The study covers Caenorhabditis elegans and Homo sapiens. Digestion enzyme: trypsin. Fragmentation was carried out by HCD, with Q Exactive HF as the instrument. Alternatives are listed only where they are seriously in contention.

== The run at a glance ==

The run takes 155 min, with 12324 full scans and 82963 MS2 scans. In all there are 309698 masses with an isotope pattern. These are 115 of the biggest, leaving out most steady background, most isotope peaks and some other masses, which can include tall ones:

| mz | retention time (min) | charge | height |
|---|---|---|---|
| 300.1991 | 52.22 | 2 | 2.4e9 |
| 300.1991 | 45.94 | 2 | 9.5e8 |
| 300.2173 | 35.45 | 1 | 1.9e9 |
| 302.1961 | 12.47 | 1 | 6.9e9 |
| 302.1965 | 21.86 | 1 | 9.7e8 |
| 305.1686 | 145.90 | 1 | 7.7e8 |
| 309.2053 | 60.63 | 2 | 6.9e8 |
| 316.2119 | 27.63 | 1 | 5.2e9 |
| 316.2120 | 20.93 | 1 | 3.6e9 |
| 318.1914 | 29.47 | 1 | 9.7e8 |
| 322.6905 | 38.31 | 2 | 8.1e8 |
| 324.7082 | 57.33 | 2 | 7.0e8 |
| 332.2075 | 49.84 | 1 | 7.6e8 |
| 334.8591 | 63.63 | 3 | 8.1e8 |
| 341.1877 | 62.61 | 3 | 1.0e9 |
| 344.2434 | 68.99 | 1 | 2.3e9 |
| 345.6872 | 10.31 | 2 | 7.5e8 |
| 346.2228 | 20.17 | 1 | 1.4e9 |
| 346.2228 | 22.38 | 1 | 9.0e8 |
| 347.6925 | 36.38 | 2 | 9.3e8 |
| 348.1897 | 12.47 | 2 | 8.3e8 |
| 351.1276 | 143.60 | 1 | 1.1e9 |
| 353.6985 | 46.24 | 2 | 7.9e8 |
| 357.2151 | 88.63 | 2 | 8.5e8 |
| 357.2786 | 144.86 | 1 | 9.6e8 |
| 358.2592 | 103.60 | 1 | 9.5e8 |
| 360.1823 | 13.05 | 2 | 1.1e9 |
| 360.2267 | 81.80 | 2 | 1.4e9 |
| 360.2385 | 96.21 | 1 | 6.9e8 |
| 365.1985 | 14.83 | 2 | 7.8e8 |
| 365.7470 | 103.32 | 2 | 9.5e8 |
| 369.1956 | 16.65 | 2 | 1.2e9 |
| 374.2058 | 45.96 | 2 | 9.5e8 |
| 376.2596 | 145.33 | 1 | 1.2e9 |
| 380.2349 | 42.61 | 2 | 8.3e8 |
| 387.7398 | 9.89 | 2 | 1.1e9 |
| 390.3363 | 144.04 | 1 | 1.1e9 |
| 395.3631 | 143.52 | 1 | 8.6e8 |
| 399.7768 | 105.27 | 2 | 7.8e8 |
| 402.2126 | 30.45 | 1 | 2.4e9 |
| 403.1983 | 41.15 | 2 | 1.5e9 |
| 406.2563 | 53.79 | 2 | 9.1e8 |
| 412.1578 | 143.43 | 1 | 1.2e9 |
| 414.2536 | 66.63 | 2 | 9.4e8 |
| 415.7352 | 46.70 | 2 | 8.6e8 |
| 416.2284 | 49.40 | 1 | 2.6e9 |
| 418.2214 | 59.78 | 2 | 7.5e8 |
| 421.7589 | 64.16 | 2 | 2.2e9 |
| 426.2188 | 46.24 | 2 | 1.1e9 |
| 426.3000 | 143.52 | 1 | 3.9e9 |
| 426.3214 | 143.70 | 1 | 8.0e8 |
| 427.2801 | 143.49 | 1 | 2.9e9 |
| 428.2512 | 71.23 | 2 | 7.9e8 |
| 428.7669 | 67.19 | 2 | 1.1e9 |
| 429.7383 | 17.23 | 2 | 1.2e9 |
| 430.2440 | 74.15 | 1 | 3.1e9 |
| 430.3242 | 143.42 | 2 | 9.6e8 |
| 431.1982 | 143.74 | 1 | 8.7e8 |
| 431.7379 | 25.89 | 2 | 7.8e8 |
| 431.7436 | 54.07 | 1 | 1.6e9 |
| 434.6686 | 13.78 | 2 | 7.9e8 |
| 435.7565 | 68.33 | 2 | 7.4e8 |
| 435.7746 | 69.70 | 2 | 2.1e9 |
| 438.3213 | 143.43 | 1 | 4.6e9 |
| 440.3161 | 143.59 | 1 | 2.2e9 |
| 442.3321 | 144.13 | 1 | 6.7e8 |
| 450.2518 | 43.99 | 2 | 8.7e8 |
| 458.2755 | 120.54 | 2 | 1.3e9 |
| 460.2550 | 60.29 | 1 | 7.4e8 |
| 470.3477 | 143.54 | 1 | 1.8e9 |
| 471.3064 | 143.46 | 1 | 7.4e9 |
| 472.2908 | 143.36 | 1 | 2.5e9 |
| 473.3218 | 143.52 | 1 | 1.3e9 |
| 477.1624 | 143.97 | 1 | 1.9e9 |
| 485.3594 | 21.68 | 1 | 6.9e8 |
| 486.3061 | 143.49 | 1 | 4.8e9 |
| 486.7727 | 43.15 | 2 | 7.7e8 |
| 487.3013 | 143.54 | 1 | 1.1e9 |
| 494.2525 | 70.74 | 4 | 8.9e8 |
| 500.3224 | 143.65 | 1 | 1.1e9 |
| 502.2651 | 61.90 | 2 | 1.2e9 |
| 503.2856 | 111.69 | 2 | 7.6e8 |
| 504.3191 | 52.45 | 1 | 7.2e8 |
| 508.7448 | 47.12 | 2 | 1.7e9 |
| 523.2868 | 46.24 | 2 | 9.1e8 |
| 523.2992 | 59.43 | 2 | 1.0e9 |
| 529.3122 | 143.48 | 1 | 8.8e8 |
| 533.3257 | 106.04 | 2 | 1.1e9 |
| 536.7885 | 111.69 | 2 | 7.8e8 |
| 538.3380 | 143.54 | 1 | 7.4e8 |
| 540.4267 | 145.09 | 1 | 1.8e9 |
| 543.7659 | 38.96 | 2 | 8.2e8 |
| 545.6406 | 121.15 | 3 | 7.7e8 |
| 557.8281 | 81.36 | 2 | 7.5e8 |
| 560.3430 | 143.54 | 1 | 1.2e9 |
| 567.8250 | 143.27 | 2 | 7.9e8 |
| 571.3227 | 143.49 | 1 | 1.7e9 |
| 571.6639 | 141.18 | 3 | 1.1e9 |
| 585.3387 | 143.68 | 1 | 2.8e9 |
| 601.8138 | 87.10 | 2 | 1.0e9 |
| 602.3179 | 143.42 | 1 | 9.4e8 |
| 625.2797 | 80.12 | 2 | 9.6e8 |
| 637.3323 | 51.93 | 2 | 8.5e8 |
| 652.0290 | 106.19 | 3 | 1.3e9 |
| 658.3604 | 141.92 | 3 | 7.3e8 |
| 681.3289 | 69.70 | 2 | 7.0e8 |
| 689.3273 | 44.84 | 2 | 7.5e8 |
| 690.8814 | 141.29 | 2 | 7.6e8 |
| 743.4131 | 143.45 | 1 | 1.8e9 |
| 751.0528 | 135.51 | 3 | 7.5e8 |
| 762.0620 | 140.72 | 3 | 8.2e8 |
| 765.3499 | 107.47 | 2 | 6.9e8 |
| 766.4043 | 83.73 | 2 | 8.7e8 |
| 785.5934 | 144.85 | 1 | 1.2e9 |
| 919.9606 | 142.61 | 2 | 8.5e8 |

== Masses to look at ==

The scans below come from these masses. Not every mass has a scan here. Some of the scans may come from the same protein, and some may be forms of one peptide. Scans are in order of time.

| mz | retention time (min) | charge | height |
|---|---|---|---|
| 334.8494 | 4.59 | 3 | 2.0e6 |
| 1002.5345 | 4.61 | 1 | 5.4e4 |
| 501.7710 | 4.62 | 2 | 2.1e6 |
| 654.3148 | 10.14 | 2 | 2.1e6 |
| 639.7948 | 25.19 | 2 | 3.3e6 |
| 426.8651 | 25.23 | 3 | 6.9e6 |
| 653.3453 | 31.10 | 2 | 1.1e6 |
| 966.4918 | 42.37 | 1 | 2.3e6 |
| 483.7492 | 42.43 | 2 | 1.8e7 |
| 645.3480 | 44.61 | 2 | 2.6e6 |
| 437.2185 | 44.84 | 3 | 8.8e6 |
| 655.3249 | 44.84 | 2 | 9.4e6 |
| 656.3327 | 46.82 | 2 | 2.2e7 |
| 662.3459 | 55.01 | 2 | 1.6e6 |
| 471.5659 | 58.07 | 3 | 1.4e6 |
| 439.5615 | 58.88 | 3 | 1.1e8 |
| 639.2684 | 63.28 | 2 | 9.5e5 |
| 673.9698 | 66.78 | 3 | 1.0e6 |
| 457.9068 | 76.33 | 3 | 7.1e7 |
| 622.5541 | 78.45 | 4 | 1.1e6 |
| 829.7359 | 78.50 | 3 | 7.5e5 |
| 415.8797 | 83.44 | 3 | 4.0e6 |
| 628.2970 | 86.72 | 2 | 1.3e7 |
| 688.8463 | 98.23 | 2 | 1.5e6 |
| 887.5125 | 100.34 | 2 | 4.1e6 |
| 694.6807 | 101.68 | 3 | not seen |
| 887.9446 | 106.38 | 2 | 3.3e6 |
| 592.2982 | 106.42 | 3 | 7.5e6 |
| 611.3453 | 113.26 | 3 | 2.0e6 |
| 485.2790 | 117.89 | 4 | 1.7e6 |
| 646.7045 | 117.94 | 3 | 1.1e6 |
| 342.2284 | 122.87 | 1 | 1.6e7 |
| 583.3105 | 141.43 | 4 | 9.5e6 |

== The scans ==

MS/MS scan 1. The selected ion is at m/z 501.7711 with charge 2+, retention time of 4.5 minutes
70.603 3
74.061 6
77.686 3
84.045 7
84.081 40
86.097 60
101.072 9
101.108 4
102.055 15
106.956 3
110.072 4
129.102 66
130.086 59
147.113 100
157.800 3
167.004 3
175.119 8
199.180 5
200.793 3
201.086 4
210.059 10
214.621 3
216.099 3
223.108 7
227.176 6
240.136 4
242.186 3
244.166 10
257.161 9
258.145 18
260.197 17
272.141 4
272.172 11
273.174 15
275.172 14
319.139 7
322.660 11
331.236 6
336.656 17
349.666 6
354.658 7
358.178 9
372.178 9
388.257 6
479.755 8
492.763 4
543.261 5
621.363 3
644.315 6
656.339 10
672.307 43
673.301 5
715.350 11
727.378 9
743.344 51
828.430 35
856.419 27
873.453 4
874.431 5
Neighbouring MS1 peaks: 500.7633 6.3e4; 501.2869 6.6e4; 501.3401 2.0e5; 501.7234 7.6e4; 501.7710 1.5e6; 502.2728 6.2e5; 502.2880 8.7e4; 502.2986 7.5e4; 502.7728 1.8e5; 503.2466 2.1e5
Suggested sequence: TNRGNEALK (0.95)
Source protein: Large ribosomal subunit protein uL13 (rpl-13A, Q27389)
Peak identities: 147.113 is y(1) +K, 260.197 is y(2) +L, 331.236 is y(3) +A, 216.099 is b(2) +TN, 543.261 is b(5) +RGN, 672.307 is b(6) +E, 336.656 is b(6)++, 743.344 is b(7) +A, 372.178 is b(7)++, 856.419 is b(8) +L, 129.102 is y(1)-H2O, 130.086 is y(1)-NH3, 242.186 is y(2)-H2O, 74.061 is a(1), 644.315 is a(6), 715.350 is a(7), 828.430 is a(8), 492.763 is p-H2O++, 201.086 is int. EA, 84.045 is imm(E-H2O), 84.081 is imm(K-NH3), 86.097 is imm(L/I), 101.108 is imm(K), 102.055 is imm(E)

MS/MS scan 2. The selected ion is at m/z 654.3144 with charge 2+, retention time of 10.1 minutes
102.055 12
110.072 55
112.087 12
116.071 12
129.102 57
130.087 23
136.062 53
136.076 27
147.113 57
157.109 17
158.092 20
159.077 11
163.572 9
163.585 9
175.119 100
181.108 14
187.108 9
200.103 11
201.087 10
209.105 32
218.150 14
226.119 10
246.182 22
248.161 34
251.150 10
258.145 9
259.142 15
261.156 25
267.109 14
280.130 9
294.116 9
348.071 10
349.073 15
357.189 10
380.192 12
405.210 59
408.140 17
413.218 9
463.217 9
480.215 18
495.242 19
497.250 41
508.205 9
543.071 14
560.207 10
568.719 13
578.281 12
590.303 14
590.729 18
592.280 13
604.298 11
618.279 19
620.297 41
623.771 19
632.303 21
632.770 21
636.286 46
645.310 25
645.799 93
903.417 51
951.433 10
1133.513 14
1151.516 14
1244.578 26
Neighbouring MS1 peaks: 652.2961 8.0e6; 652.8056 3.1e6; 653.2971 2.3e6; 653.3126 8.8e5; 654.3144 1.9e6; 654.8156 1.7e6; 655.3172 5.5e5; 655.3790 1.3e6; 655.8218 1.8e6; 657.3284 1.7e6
Suggested sequence: RAEAATTSDTER (0.90)
Source protein: Luc7-like protein 3 (luc-7l3, Q8ITY5)
Peak identities: 175.119 is y(1) +R, 405.210 is y(3) +TE, 951.433 is y(9), 1151.516 is y(11) +AE, 357.189 is b(3) +RAE, 903.417 is b(9), 1133.513 is b(11) +TE, 157.109 is y(1)-H2O, 158.092 is y(1)-NH3, 645.310 is p-H2O++, 645.799 is p-NH3++, 102.055 is imm(E), 112.087 is imm(R-NH3)

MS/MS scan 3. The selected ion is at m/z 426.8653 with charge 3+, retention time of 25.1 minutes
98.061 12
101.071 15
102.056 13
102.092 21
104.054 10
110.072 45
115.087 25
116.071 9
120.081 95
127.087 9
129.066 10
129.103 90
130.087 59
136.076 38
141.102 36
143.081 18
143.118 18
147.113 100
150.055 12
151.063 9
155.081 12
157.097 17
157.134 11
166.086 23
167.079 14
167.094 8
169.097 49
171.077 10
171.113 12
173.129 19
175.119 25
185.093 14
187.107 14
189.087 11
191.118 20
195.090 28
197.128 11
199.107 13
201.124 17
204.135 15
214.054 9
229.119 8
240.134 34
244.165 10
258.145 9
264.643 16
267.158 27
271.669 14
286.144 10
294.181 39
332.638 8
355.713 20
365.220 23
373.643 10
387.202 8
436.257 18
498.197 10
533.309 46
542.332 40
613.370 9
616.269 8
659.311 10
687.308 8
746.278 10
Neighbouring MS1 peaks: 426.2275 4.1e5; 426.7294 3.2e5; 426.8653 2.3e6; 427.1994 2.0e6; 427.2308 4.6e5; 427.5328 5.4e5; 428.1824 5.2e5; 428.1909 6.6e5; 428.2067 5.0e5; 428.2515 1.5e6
Suggested sequence: TM(ox)GHTSDPAAFK (0.90)
Source protein: Probable protein disulfide-isomerase A4 (C14B9.2, P34329)
Peak identities: 147.113 is y(1) +K, 294.181 is y(2) +F, 365.220 is y(3) +A, 436.257 is y(4) +A, 533.309 is y(5) +P, 267.158 is y(5)++, 746.278 is b(7), 373.643 is b(7)++, 129.103 is y(1)-H2O, 130.087 is y(1)-NH3, 185.093 is b(2)-CH4SO, 240.134 is int. PAA, 387.202 is int. PAAF, 104.054 is imm(M), 110.072 is imm(H), 120.081 is imm(F)

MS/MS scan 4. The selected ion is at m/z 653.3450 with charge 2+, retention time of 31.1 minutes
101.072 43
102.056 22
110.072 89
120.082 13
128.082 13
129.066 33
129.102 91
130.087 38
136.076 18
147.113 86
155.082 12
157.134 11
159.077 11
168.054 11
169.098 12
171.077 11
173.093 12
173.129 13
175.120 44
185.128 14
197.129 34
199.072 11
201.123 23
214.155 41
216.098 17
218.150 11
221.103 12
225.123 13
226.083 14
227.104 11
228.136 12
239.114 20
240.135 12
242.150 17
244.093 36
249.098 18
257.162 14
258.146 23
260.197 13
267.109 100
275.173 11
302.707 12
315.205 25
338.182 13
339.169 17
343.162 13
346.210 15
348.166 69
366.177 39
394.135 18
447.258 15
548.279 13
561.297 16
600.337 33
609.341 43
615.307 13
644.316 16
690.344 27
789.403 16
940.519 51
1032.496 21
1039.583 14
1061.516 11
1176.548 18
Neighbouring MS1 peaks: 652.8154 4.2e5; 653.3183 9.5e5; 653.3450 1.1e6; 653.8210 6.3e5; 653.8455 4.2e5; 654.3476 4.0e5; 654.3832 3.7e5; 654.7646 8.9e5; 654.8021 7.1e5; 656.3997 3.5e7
Suggested sequence: HEVPATAPSTPAK (0.99)
Source protein: Protein lin-36 (lin-36, P34427)
Peak identities: 147.113 is y(1) +K, 218.150 is y(2) +A, 315.205 is y(3) +P, 600.337 is y(6) +PST, 940.519 is y(10), 1039.583 is y(11) +V, 267.109 is b(2) +HE, 366.177 is b(3) +V, 129.102 is y(1)-H2O, 130.087 is y(1)-NH3, 201.123 is y(2)-NH3, 249.098 is b(2)-H2O, 348.166 is b(3)-H2O, 239.114 is a(2), 338.182 is a(3), 102.056 is imm(E), 110.072 is imm(H)

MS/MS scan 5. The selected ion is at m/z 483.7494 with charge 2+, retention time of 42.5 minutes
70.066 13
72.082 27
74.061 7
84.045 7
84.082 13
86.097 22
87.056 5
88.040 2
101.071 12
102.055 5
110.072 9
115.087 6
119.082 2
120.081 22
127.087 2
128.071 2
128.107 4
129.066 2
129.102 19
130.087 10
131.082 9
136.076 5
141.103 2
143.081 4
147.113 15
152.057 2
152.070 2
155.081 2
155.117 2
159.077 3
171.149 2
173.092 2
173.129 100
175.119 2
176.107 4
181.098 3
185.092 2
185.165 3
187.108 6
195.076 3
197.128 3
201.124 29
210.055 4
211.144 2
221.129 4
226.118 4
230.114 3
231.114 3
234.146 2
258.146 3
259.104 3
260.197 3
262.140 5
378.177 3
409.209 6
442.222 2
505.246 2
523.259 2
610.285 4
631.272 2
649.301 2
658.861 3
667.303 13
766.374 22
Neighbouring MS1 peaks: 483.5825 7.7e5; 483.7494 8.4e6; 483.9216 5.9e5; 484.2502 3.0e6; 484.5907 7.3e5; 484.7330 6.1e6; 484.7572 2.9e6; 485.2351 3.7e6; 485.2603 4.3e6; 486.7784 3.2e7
Suggested sequence: TVVGSNFDK (0.99)
Source protein: Probable protein disulfide-isomerase A4 (C14B9.2, P34329)
Peak identities: 147.113 is y(1) +K, 262.140 is y(2) +D, 409.209 is y(3) +F, 610.285 is y(5) +SN, 667.303 is y(6) +G, 766.374 is y(7) +V, 201.124 is b(2) +TV, 129.102 is y(1)-H2O, 130.087 is y(1)-NH3, 505.246 is y(4)-H2O, 649.301 is y(6)-H2O, 74.061 is a(1), 173.129 is a(2), 259.104 is int. GSN, 72.082 is imm(V), 84.082 is imm(K-NH3), 87.056 is imm(N), 88.040 is imm(D), 120.081 is imm(F)

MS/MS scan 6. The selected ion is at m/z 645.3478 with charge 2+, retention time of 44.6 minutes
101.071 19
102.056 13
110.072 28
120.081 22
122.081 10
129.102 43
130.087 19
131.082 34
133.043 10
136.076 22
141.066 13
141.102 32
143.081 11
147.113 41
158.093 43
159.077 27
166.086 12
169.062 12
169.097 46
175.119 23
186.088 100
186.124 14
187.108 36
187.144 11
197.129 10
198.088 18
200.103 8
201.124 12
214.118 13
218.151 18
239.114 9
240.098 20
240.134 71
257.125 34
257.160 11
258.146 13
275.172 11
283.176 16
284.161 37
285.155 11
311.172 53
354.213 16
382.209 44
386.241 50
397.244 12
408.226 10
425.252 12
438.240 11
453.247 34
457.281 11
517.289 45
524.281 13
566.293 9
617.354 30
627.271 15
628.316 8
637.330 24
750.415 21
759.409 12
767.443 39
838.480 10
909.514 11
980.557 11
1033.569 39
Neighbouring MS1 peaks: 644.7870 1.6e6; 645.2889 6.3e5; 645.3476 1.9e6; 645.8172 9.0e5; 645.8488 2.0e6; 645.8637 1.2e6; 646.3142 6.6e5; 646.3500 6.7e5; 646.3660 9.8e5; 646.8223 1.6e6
Suggested sequence: NAAPK(cm)IAQYQK (0.75)
Source protein: Large ribosomal subunit protein uL13 (rpl-13A, Q27389), if the peptide is right
Peak identities: 147.113 is y(1) +K, 275.172 is y(2) +Q, 438.240 is y(3) +Y, 566.293 is y(4) +Q, 637.330 is y(5) +A, 750.415 is y(6) +I, 1033.569 is y(8) +PK(cm), 517.289 is y(8)++, 186.088 is b(2) +NA, 257.125 is b(3) +A, 129.102 is y(1)-H2O, 130.087 is y(1)-NH3, 257.160 is y(2)-H2O, 258.146 is y(2)-NH3, 169.062 is b(2)-NH3, 239.114 is b(3)-H2O, 240.098 is b(3)-NH3, 158.093 is a(2), 240.134 is int. AAP, 397.244 is int. PK(cm)I, 759.409 is int. PK(cm)IAQY, 101.071 is imm(Q), 136.076 is imm(Y)

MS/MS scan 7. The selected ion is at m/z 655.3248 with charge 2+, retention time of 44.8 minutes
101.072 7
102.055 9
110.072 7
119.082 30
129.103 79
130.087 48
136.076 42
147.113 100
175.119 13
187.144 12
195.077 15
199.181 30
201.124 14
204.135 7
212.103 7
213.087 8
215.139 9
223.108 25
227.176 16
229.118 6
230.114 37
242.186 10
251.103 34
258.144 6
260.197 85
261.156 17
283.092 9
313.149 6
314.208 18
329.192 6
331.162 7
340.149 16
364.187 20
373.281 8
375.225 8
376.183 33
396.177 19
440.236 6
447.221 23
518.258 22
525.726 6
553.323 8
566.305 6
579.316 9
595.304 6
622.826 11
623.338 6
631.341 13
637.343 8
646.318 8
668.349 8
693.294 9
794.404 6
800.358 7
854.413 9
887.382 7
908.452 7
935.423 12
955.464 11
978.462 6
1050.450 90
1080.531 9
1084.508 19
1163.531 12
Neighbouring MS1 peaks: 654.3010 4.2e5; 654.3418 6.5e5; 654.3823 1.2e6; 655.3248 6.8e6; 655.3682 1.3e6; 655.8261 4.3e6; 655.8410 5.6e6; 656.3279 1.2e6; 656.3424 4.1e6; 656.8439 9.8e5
Suggested sequence: YSGNRDLEDLK (0.99)
Source protein: Probable protein disulfide-isomerase A4 (C14B9.2, P34329)
Peak identities: 147.113 is y(1) +K, 260.197 is y(2) +L, 375.225 is y(3) +D, 251.103 is b(2) +YS, 693.294 is b(6), 935.423 is b(8) +LE, 1050.450 is b(9) +D, 525.726 is b(9)++, 1163.531 is b(10) +L, 129.103 is y(1)-H2O, 130.087 is y(1)-NH3, 242.186 is y(2)-H2O, 223.108 is a(2), 646.318 is p-H2O++, 201.124 is int. DL-CO, 229.118 is int. DL, 102.055 is imm(E), 136.076 is imm(Y)
Apparently also in the isolation window: ILETADDIHQR (2+), giving 175.119 is y(1), 227.176 is b(2), 440.236 is y(3), 553.323 is y(4), 668.349 is y(5), 854.413 is y(7), 955.464 is y(8), 1084.508 is y(9)

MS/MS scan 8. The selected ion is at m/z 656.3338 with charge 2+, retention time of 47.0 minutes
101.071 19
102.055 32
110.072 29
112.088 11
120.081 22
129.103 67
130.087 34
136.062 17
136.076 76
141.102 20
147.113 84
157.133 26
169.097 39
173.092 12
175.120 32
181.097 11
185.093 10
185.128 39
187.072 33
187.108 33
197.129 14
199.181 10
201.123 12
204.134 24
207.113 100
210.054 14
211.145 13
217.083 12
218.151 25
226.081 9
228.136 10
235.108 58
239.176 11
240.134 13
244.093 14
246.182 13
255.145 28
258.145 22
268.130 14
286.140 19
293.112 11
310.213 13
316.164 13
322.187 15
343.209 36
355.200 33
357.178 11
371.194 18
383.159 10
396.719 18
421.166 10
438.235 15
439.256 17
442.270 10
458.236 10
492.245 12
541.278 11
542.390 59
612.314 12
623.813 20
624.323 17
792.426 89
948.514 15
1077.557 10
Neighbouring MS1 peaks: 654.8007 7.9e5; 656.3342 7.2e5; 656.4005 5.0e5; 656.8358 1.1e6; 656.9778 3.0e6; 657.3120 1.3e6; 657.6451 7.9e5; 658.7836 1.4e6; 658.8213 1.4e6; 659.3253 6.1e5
Suggested sequence: AYEGVPAK(cm)YQK (0.75)
Source protein: Large ribosomal subunit protein uL13 (rpl-13A, Q27389), if the peptide is right
Peak identities: 147.113 is y(1) +K, 438.235 is y(3) +YQ, 792.426 is y(6) +PAK(cm), 396.719 is y(6)++, 948.514 is y(8) +GV, 1077.557 is y(9) +E, 235.108 is b(2) +AY, 129.103 is y(1)-H2O, 130.087 is y(1)-NH3, 258.145 is y(2)-NH3, 207.113 is a(2), 268.130 is int. EGV-H2O, 286.140 is int. EGV, 355.200 is int. PAK(cm), 101.071 is imm(Q), 102.055 is imm(E), 136.076 is imm(Y)

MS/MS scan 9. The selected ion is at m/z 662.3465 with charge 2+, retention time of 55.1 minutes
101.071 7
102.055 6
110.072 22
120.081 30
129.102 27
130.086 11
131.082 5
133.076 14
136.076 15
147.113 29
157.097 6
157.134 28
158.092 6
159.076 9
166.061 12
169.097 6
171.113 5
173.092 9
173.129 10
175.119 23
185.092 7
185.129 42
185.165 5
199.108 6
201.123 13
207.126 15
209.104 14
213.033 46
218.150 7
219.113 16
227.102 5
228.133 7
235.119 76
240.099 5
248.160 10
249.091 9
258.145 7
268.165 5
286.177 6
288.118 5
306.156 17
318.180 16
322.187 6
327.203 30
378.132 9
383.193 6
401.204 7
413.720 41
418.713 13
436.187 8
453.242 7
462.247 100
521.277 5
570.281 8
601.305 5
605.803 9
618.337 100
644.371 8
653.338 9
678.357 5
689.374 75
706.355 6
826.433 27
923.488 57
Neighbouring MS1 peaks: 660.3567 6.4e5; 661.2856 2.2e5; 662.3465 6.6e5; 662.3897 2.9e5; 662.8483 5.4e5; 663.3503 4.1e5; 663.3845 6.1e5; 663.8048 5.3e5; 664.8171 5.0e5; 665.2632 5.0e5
Suggested sequence: unassigned

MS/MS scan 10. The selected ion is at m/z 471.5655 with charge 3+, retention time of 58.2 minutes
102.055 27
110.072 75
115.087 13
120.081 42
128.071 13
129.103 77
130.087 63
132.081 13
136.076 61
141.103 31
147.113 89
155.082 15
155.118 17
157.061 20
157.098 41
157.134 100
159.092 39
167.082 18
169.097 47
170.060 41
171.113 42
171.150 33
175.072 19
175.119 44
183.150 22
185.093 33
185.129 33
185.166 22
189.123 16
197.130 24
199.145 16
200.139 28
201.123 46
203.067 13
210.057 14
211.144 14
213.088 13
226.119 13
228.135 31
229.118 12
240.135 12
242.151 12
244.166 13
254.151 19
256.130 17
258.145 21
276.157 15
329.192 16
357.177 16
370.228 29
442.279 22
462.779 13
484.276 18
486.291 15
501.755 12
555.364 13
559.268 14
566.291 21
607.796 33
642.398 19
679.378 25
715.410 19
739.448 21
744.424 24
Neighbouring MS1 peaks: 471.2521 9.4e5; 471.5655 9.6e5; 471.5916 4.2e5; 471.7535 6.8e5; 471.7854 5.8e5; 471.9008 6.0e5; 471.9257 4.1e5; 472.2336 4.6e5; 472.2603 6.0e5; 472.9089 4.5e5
Suggested sequence: TPPDGEHLEVYR (0.99)
Source protein: Protein lin-36 (lin-36, P34427)
Peak identities: 175.119 is y(1) +R, 566.291 is y(4) +EVY, 679.378 is y(5) +L, 501.755 is y(8)++ +GEH, 559.268 is y(9)++ +D, 607.796 is y(10)++ +P, 171.113 is a(2), 102.055 is imm(E), 110.072 is imm(H), 136.076 is imm(Y)

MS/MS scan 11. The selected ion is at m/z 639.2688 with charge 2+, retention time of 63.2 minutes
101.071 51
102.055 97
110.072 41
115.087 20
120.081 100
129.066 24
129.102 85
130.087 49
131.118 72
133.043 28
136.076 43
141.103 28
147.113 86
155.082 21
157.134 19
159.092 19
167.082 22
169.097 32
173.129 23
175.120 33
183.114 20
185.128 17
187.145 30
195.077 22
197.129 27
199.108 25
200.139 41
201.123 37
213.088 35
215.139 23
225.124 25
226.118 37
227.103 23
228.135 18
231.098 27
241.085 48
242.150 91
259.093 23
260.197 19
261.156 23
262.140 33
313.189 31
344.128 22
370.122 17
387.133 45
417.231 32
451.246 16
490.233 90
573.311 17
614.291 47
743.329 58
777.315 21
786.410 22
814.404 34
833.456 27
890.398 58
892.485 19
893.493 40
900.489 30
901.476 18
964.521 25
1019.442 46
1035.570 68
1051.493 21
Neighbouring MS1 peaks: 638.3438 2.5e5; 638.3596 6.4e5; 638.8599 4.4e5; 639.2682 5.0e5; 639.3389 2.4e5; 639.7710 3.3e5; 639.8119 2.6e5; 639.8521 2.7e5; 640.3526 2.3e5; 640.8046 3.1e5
Suggested sequence: C(cam)PELDGDPMDK via the M+1 peak (0.99)
Source protein: SPARC (ost-1, P34714)
Peak identities: 147.113 is y(1) +K, 262.140 is y(2) +D, 490.233 is y(4) +PM, 777.315 is y(7) +DGD, 890.398 is y(8) +L, 1019.442 is y(9) +E, 387.133 is b(3) +C(cam)PE, 129.102 is y(1)-H2O, 130.087 is y(1)-NH3, 133.043 is a(1), 102.055 is imm(E)

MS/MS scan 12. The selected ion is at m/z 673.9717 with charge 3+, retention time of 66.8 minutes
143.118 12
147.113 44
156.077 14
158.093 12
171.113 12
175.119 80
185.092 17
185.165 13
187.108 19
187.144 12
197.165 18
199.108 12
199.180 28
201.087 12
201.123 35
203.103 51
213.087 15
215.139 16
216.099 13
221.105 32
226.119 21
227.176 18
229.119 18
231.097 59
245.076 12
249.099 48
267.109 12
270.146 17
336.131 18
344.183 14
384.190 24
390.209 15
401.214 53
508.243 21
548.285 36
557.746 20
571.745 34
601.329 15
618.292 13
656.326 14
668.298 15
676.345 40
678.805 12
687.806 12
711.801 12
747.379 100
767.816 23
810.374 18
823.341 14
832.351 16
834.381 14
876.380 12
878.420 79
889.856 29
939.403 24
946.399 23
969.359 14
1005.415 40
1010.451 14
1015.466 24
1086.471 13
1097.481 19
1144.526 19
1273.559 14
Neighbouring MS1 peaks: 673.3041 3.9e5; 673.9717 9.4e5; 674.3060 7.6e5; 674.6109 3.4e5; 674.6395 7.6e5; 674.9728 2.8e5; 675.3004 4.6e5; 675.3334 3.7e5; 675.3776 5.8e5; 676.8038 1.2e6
Suggested sequence: KLDEC(cam)TEEHMAQFPER (0.99)
Source protein: SPARC (ost-1, P34714)
Peak identities: 175.119 is y(1) +R, 401.214 is y(3) +PE, 548.285 is y(4) +F, 676.345 is y(5) +Q, 747.379 is y(6) +A, 878.420 is y(7) +M, 1015.466 is y(8) +H, 508.243 is y(8)++, 1144.526 is y(9) +E, 1273.559 is y(10) +E, 687.806 is y(11)++ +T, 767.816 is y(12)++ +C(cam), 832.351 is y(13)++ +E, 889.856 is y(14)++ +D, 946.399 is y(15)++ +L, 876.380 is b(7), 1005.415 is b(8) +E, 571.745 is b(9)++ +H, 158.093 is y(1)-NH3, 384.190 is y(3)-NH3, 678.805 is y(11)-H2O++, 823.341 is y(13)-H2O++, 668.298 is p-NH3+++, 1010.451 is p++, 201.123 is int. LD-CO, 203.103 is int. TE-CO, 213.087 is int. TE-H2O, 229.119 is int. LD, 231.097 is int. TE, 245.076 is int. DE, 249.099 is int. EH-H2O, 267.109 is int. EH

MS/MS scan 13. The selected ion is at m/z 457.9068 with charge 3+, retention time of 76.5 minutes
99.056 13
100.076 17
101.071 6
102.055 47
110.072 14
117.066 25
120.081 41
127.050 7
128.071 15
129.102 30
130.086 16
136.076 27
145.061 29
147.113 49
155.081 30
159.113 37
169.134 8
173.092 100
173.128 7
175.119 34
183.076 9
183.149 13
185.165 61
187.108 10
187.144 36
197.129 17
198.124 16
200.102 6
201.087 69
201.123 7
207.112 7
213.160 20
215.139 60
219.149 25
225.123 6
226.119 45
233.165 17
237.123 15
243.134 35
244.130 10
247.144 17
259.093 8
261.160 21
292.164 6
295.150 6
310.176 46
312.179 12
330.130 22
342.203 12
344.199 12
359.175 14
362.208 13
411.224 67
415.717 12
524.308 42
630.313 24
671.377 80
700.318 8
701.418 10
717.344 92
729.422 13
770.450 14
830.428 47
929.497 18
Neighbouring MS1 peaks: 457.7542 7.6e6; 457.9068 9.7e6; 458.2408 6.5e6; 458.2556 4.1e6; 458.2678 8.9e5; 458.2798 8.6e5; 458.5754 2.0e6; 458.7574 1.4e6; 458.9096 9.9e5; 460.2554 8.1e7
Suggested sequence: AEEIVISGNFHR (0.99)
Source protein: Large ribosomal subunit protein uL13 (rpl-13A, Q27389)
Peak identities: 175.119 is y(1) +R, 312.179 is y(2) +H, 630.313 is y(5) +GNF, 717.344 is y(6) +S, 359.175 is y(6)++, 830.428 is y(7) +I, 415.717 is y(7)++, 929.497 is y(8) +V, 201.087 is b(2) +AE, 330.130 is b(3) +E, 295.150 is y(2)-NH3, 700.318 is y(6)-NH3, 183.076 is b(2)-H2O, 173.092 is a(2), 342.203 is int. EIV, 102.055 is imm(E), 110.072 is imm(H), 120.081 is imm(F)
Apparently also in the isolation window: GSVFITYK (2+), giving 145.061 is b(2), 147.113 is y(1), 244.130 is b(3), 310.176 is y(2), 411.224 is y(3), 524.308 is y(4), 671.377 is y(5), 770.450 is y(6)

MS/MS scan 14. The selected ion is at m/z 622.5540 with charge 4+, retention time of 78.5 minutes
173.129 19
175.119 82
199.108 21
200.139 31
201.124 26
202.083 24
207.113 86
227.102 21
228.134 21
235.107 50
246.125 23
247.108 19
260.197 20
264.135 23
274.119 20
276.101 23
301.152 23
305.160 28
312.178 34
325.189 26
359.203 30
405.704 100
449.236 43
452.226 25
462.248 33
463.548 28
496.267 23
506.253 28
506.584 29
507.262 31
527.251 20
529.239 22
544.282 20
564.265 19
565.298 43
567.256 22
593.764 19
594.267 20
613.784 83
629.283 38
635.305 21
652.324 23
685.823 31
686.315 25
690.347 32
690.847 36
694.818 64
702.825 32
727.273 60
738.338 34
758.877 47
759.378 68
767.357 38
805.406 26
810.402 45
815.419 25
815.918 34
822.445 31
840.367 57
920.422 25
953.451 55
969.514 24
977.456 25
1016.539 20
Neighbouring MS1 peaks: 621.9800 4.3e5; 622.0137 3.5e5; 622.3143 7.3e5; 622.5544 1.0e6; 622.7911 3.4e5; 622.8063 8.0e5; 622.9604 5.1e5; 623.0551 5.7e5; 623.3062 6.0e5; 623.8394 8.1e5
Suggested sequence: TAPVQSDTVISPENAGN(deam)GLADHHR (0.85)
Source protein: K+/Cl-Cotransporter (kcc-1, S6FWN4)
Peak identities: 175.119 is y(1) +R, 312.178 is y(2) +H, 449.236 is y(3) +H, 564.265 is y(4) +D, 635.305 is y(5) +A, 805.406 is y(7) +GL, 977.456 is y(9) +GN(deam), 694.818 is y(13)++, 463.548 is y(13)+++, 738.338 is y(14)++ +S, 274.119 is y(4)-NH3++, 325.189 is int. PVQ

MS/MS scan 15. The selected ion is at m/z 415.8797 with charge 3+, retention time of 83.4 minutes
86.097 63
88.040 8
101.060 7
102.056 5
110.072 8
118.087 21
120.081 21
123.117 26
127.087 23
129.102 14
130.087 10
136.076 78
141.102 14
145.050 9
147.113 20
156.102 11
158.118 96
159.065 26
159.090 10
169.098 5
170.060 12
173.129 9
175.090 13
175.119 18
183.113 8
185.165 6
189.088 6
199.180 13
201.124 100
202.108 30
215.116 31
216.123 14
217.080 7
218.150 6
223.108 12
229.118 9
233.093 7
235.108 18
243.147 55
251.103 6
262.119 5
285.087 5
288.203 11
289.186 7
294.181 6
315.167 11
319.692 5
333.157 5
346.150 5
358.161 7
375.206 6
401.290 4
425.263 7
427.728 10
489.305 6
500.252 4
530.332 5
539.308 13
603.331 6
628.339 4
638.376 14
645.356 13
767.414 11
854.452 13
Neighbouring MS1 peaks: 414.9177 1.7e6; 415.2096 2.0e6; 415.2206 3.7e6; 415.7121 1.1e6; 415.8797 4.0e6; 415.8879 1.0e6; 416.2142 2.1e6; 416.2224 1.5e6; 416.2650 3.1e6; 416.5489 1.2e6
Suggested sequence: DIYSEVNHIR (0.99)
Source protein: Nematode cuticle collagen N-terminal domain-containing protein (col-95, Q86MP1)
Peak identities: 175.119 is y(1) +R, 288.203 is y(2) +I, 425.263 is y(3) +H, 539.308 is y(4) +N, 638.376 is y(5) +V, 319.692 is y(5)++, 767.414 is y(6) +E, 854.452 is y(7) +S, 427.728 is y(7)++, 229.118 is b(2) +DI, 375.206 is y(6)-H2O++, 500.252 is y(8)-H2O++, 88.040 is a(1), 201.124 is a(2), 86.097 is imm(L/I), 102.056 is imm(E), 110.072 is imm(H), 136.076 is imm(Y)

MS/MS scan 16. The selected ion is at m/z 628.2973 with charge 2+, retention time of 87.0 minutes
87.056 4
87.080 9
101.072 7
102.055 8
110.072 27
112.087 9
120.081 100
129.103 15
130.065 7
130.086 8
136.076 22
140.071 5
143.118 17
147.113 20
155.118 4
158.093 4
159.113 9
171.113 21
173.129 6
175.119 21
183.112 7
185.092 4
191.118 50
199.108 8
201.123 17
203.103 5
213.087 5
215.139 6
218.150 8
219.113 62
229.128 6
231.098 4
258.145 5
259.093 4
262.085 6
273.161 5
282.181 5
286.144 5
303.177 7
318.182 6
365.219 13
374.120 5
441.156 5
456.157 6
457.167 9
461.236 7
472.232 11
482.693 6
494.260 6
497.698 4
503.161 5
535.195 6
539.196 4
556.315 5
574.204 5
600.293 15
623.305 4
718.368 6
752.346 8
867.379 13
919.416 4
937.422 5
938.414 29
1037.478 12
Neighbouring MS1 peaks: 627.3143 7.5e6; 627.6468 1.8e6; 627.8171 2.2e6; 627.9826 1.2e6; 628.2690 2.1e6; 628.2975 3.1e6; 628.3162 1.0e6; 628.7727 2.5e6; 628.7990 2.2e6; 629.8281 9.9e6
Suggested sequence: FAVADEEEFAK (0.99)
Source protein: Probable protein disulfide-isomerase A4 (C14B9.2, P34329)
Peak identities: 147.113 is y(1) +K, 218.150 is y(2) +A, 365.219 is y(3) +F, 494.260 is y(4) +E, 623.305 is y(5) +E, 752.346 is y(6) +E, 867.379 is y(7) +D, 938.414 is y(8) +A, 1037.478 is y(9) +V, 219.113 is b(2) +FA, 318.182 is b(3) +V, 129.103 is y(1)-H2O, 130.086 is y(1)-NH3, 201.123 is y(2)-NH3, 191.118 is a(2), 143.118 is int. AV-CO, 171.113 is int. AV, 231.098 is int. EE-CO, 259.093 is int. EE, 374.120 is int. DEE, 503.161 is int. DEEE, 102.055 is imm(E), 120.081 is imm(F)

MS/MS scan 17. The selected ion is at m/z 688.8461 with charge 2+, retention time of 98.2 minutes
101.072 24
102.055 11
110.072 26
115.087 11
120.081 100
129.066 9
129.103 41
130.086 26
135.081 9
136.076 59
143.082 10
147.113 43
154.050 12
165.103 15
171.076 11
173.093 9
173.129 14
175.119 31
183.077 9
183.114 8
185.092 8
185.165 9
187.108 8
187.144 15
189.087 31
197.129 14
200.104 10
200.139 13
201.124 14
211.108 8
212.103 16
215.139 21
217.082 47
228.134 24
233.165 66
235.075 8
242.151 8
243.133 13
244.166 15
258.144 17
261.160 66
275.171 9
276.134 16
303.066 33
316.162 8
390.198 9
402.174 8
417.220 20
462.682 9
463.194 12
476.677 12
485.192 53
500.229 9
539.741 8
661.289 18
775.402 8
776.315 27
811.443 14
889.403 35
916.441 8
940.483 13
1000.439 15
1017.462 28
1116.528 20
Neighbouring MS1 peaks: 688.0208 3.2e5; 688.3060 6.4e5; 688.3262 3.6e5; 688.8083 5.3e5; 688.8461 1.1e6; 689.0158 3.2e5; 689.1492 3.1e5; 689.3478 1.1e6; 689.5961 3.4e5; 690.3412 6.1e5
Suggested sequence: FLVQLDEDNQR (0.99)
Source protein: Luc7-like protein 3 (luc-7l3, Q8ITY5)
Peak identities: 175.119 is y(1) +R, 417.220 is y(3) +NQ, 661.289 is y(5) +ED, 776.315 is y(6) +D, 889.403 is y(7) +L, 1017.462 is y(8) +Q, 1116.528 is y(9) +V, 261.160 is b(2) +FL, 1000.439 is y(8)-NH3, 500.229 is y(8)-H2O++, 233.165 is a(2), 101.072 is imm(Q), 102.055 is imm(E), 120.081 is imm(F)

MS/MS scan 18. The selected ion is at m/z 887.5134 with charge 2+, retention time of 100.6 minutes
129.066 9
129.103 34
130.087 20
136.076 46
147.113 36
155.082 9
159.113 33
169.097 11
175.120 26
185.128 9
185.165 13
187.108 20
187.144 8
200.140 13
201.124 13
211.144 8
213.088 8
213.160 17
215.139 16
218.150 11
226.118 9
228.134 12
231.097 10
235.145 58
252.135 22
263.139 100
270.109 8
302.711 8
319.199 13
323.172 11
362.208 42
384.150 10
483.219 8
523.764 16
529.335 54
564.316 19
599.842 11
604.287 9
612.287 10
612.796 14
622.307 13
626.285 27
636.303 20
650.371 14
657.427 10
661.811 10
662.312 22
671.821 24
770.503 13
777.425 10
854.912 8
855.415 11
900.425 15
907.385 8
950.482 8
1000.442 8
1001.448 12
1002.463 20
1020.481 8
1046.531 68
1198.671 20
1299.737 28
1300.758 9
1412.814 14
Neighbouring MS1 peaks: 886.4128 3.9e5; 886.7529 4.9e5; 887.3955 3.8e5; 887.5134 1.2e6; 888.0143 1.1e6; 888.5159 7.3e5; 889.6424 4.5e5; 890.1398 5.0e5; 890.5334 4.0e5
Suggested sequence: YVVLTGNQELKPLTAK (0.99)
Source protein: Aquaporin-9 (aqp-2, Q17571)
Peak identities: 147.113 is y(1) +K, 218.150 is y(2) +A, 319.199 is y(3) +T, 529.335 is y(5) +PL, 657.427 is y(6) +K, 770.503 is y(7) +L, 1198.671 is y(11), 599.842 is y(11)++, 1299.737 is y(12) +T, 650.371 is y(12)++, 1412.814 is y(13) +L, 263.139 is b(2) +YV, 362.208 is b(3) +V, 129.103 is y(1)-H2O, 130.087 is y(1)-NH3, 200.140 is y(2)-H2O, 201.124 is y(2)-NH3, 235.145 is a(2), 185.165 is int. VL-CO, 187.144 is int. LT-CO, 211.144 is int. PL, 213.160 is int. VL, 215.139 is int. LT, 136.076 is imm(Y)

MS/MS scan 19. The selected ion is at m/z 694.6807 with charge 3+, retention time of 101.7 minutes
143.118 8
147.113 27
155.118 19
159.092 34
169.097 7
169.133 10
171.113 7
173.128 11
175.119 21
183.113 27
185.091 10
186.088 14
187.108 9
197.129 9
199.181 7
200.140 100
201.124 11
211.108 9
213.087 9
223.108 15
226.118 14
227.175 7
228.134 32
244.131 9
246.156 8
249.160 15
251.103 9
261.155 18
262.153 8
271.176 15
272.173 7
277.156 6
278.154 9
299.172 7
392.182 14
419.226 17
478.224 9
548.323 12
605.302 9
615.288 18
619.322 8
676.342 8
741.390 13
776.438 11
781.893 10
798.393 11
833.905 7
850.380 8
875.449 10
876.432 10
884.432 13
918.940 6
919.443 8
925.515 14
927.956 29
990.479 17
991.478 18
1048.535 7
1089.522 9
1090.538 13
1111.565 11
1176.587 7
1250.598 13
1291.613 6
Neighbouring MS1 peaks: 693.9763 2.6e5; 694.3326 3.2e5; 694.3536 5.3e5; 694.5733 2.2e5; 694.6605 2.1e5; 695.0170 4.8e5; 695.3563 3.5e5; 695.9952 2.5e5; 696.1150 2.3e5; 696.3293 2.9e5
Suggested sequence: NISTASVGDRELYAWGTNK (0.99)
Source protein: K+/Cl-Cotransporter (kcc-1, S6FWN4)
Peak identities: 147.113 is y(1) +K, 261.155 is y(2) +N, 419.226 is y(4) +GT, 605.302 is y(5) +W, 676.342 is y(6) +A, 619.322 is y(10)++, 798.393 is y(14)++, 833.905 is y(15)++ +A, 884.432 is y(16)++ +T, 927.956 is y(17)++ +S, 228.134 is b(2) +NI, 244.131 is y(2)-NH3, 875.449 is y(16)-H2O++, 918.940 is y(17)-H2O++, 919.443 is y(17)-NH3++, 211.108 is b(2)-NH3, 200.140 is a(2), 169.097 is int. SV-H2O, 173.128 is int. IS-CO, 183.113 is int. IS-H2O, 187.108 is int. SV, 201.124 is int. IS, 249.160 is int. LY-CO, 277.156 is int. LY, 159.092 is imm(W)

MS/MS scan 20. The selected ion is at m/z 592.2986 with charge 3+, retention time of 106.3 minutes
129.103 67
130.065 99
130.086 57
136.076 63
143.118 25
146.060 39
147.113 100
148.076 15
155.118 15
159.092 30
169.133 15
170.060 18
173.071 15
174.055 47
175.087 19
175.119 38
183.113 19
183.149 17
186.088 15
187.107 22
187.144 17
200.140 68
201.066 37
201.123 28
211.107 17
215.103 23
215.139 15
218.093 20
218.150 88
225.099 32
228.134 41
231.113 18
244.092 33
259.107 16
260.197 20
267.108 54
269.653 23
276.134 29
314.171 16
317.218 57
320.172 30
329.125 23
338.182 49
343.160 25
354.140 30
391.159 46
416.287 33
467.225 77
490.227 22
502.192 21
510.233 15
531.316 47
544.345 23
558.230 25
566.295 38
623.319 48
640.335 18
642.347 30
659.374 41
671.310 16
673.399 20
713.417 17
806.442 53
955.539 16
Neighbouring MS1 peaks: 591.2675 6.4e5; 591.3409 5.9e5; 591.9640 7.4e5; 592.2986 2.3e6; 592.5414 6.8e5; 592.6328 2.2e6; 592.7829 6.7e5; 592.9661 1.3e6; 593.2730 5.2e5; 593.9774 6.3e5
Suggested sequence: LSHEVGW(diox)QFQDVVAK (0.90)
Source protein: Large ribosomal subunit protein uL13 (rpl-13A, Q27389)
Peak identities: 147.113 is y(1) +K, 218.150 is y(2) +A, 317.218 is y(3) +V, 416.287 is y(4) +V, 531.316 is y(5) +D, 659.374 is y(6) +Q, 806.442 is y(7) +F, 201.123 is b(2) +LS, 338.182 is b(3) +H, 467.225 is b(4) +E, 566.295 is b(5) +V, 623.319 is b(6) +G, 129.103 is y(1)-H2O, 130.086 is y(1)-NH3, 200.140 is y(2)-H2O, 642.347 is y(6)-NH3, 183.113 is b(2)-H2O, 320.172 is b(3)-H2O, 314.171 is int. DVV, 343.160 is int. QDV, 354.140 is int. SHE, 391.159 is int. FQD, 490.227 is int. FQDV, 159.092 is imm(W)

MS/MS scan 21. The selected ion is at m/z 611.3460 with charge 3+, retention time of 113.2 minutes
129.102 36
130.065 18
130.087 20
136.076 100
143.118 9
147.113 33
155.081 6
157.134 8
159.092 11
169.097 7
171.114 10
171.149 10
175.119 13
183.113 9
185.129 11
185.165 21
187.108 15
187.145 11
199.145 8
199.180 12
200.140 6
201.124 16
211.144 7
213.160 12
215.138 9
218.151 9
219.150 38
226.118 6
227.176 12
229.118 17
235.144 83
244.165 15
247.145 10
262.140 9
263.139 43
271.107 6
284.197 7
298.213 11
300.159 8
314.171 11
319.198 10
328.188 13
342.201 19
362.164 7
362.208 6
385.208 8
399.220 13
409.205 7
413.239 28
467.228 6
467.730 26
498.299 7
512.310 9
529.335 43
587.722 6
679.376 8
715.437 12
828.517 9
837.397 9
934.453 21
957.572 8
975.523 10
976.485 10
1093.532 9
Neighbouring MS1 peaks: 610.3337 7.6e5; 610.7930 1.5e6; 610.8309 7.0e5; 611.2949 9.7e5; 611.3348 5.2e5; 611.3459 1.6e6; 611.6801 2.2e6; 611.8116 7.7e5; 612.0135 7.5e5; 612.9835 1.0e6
Relative to scan 18, this peptide measures about 58.00 Da heavier. Shared peaks include scan 18's b(2), b(3), y(1), y(2), y(3) and y(5). Moved by the same mass, divided by the ion's charge: scan 18's y(6) to 715.437, y(7) to 828.517, y(12)++ to 679.376.
Suggested sequence: YVVLTGNQELK(cm)PLTAK (0.75)
Source protein: Aquaporin-9 (aqp-2, Q17571), if the peptide is right
Peak identities: 147.113 is y(1) +K, 218.151 is y(2) +A, 319.198 is y(3) +T, 529.335 is y(5) +PL, 715.437 is y(6) +K(cm), 828.517 is y(7) +L, 957.572 is y(8) +E, 679.376 is y(12)++, 263.139 is b(2) +YV, 362.208 is b(3) +V, 129.102 is y(1)-H2O, 130.087 is y(1)-NH3, 200.140 is y(2)-H2O, 201.124 is y(2)-NH3, 512.310 is y(5)-NH3, 235.144 is a(2), 171.149 is int. VV-CO, 185.165 is int. VL-CO, 187.145 is int. LT-CO, 199.145 is int. VV, 211.144 is int. PL, 213.160 is int. VL, 215.138 is int. LT, 136.076 is imm(Y)

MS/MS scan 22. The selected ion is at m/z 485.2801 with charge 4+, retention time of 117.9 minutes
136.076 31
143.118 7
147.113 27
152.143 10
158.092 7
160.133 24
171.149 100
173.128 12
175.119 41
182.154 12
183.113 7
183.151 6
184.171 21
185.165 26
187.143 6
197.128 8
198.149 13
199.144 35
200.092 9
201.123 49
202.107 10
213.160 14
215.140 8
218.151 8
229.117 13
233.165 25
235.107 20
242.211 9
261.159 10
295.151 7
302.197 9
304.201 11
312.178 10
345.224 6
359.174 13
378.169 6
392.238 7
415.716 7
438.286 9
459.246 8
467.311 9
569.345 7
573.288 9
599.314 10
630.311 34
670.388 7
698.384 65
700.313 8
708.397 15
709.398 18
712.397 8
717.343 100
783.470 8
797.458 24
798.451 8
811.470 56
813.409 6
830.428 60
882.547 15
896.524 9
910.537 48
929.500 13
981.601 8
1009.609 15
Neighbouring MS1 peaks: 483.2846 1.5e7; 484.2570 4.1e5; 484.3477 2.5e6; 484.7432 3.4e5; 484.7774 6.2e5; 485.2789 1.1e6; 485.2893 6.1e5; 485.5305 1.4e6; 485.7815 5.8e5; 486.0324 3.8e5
Relative to scan 13, the neutral mass is about 566.39 Da heavier. Shared peaks include that scan's y(1), y(2), y(5), y(6), y(6)++, y(7), y(7)++ and y(8). Shifted by that mass: scan 13's b(3) to 896.524 (b(8) here).
Suggested sequence: VVVLRAEEIVISGNFHR (0.99)
Source protein: Large ribosomal subunit protein uL13 (rpl-13A, Q27389)
Peak identities: 175.119 is y(1) +R, 312.178 is y(2) +H, 459.246 is y(3) +F, 573.288 is y(4) +N, 630.311 is y(5) +G, 717.343 is y(6) +S, 359.174 is y(6)++, 830.428 is y(7) +I, 415.716 is y(7)++, 929.500 is y(8) +V, 199.144 is b(2) +VV, 896.524 is b(8), 1009.609 is b(9) +I, 158.092 is y(1)-NH3, 295.151 is y(2)-NH3, 700.313 is y(6)-NH3, 813.409 is y(7)-NH3, 171.149 is a(2)

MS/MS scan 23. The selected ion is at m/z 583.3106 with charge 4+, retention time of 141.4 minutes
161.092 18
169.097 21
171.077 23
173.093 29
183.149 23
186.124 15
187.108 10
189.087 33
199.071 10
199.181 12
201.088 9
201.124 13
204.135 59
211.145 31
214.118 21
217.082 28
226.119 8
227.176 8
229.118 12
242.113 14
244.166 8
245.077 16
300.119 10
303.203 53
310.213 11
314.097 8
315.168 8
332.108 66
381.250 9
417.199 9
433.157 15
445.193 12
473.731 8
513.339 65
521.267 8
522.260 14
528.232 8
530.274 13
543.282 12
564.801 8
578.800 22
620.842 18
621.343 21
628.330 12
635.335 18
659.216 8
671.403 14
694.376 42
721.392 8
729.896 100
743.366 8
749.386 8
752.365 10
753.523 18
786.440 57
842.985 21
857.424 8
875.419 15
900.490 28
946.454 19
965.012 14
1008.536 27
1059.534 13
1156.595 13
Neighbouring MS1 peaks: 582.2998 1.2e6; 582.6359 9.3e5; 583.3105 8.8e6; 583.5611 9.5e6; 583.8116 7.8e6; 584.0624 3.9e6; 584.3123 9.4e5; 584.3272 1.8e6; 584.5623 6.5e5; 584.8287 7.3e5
Suggested sequence: AAATSEDLLAFFREHSAPLVGK (0.99)
Source protein: Probable protein disulfide-isomerase A4 (C14B9.2, P34329)
Peak identities: 204.135 is y(2) +GK, 303.203 is y(3) +V, 513.339 is y(5) +PL, 671.403 is y(7) +SA, 620.842 is y(11)++, 694.376 is y(12)++ +F, 729.896 is y(13)++ +A, 786.440 is y(14)++ +L, 842.985 is y(15)++ +L, 900.490 is y(16)++ +D, 965.012 is y(17)++ +E, 1008.536 is y(18)++ +S, 214.118 is b(3) +AAA, 315.168 is b(4) +T, 187.108 is y(2)-NH3, 721.392 is y(13)-NH3++, 186.124 is a(3), 578.800 is p-H2O++++, 161.092 is int. TS-CO, 169.097 is int. AP, 171.077 is int. TS-H2O, 173.093 is int. AT, 183.149 is int. PL-CO, 189.087 is int. TS, 199.071 is int. SE-H2O, 199.181 is int. LL-CO, 201.124 is int. DL-CO, 211.145 is int. PL, 217.082 is int. SE, 227.176 is int. LL, 229.118 is int. DL, 245.077 is int. ED, 310.213 is int. PLV, 314.097 is int. SED-H2O, 332.108 is int. SED, 381.250 is int. APLV, 433.157 is int. TSED, 445.193 is int. SEDL, 621.343 is y(11)++ isotope

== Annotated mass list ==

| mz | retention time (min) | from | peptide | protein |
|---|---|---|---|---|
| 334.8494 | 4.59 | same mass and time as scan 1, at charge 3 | TNRGNEALK | rpl-13A |
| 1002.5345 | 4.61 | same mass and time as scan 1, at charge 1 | TNRGNEALK | rpl-13A |
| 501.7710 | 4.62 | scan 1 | TNRGNEALK | rpl-13A |
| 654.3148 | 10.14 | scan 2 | RAEAATTSDTER | luc-7l3 |
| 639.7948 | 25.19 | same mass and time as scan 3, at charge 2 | TM(ox)GHTSDPAAFK | C14B9.2 |
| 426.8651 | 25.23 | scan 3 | TM(ox)GHTSDPAAFK | C14B9.2 |
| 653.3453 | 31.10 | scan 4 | HEVPATAPSTPAK | lin-36 |
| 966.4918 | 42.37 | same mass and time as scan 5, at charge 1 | TVVGSNFDK | C14B9.2 |
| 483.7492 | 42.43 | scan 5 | TVVGSNFDK | C14B9.2 |
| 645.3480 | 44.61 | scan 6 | NAAPK(cm)IAQYQK (uncertain) | rpl-13A, if the peptide is right |
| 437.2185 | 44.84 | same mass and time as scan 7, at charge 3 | YSGNRDLEDLK | C14B9.2 |
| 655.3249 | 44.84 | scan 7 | YSGNRDLEDLK | C14B9.2 |
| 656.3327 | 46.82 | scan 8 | AYEGVPAK(cm)YQK (uncertain) | rpl-13A, if the peptide is right |
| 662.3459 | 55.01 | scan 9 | no label | - |
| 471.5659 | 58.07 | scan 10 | TPPDGEHLEVYR | lin-36 |
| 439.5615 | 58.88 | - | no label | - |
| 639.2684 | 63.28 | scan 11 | C(cam)PELDGDPMDK via the M+1 peak | ost-1 |
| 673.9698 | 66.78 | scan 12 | KLDEC(cam)TEEHMAQFPER | ost-1 |
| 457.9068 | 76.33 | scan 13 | AEEIVISGNFHR | rpl-13A |
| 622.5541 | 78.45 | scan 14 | TAPVQSDTVISPENAGN(deam)GLADHHR | kcc-1 |
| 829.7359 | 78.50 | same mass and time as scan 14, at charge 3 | TAPVQSDTVISPENAGN(deam)GLADHHR | kcc-1 |
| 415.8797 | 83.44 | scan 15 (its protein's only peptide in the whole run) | DIYSEVNHIR | col-95 (rests on one peptide) |
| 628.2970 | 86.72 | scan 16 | FAVADEEEFAK | C14B9.2 |
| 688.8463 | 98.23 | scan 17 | FLVQLDEDNQR | luc-7l3 |
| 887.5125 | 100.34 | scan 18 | YVVLTGNQELKPLTAK | aqp-2 |
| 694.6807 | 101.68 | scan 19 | NISTASVGDRELYAWGTNK | kcc-1 |
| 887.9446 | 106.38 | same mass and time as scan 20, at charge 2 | LSHEVGW(diox)QFQDVVAK | rpl-13A |
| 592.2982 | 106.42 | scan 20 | LSHEVGW(diox)QFQDVVAK | rpl-13A |
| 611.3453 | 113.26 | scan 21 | YVVLTGNQELK(cm)PLTAK (uncertain) | aqp-2, if the peptide is right |
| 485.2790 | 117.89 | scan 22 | VVVLRAEEIVISGNFHR | rpl-13A |
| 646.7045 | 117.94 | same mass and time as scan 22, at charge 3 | VVVLRAEEIVISGNFHR | rpl-13A |
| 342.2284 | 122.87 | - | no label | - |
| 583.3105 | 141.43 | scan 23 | AAATSEDLLAFFREHSAPLVGK | C14B9.2 |

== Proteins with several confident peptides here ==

- Scans 1, 13, 20 and 22: 4 peptides of Large ribosomal subunit protein uL13 (rpl-13A, Q27389). These scans cover residues 34-50, 93-101 and 141-155 of its 202 residues. Scans 6 and 8 may belong here too.
- Scans 2 and 17: 2 peptides of Luc7-like protein 3 (luc-7l3, Q8ITY5). These scans cover residues 90-100 and 264-275 of its 319 residues.
- Scans 3, 5, 7, 16 and 23: 5 peptides of Probable protein disulfide-isomerase A4 (C14B9.2, P34329). These scans cover residues 305-316, 347-368, 421-431, 503-511 and 591-601 of its 618 residues.
- Scans 4 and 10: 2 peptides of Protein lin-36 (lin-36, P34427). These scans cover residues 127-138 and 517-529 of its 962 residues.
- Scans 11 and 12: 2 peptides of SPARC (ost-1, P34714). These scans cover residues 80-90 and 137-152 of its 264 residues.
- Scans 14 and 19: 2 peptides of K+/Cl-Cotransporter (kcc-1, S6FWN4). These scans cover residues 96-138 of its 1156 residues.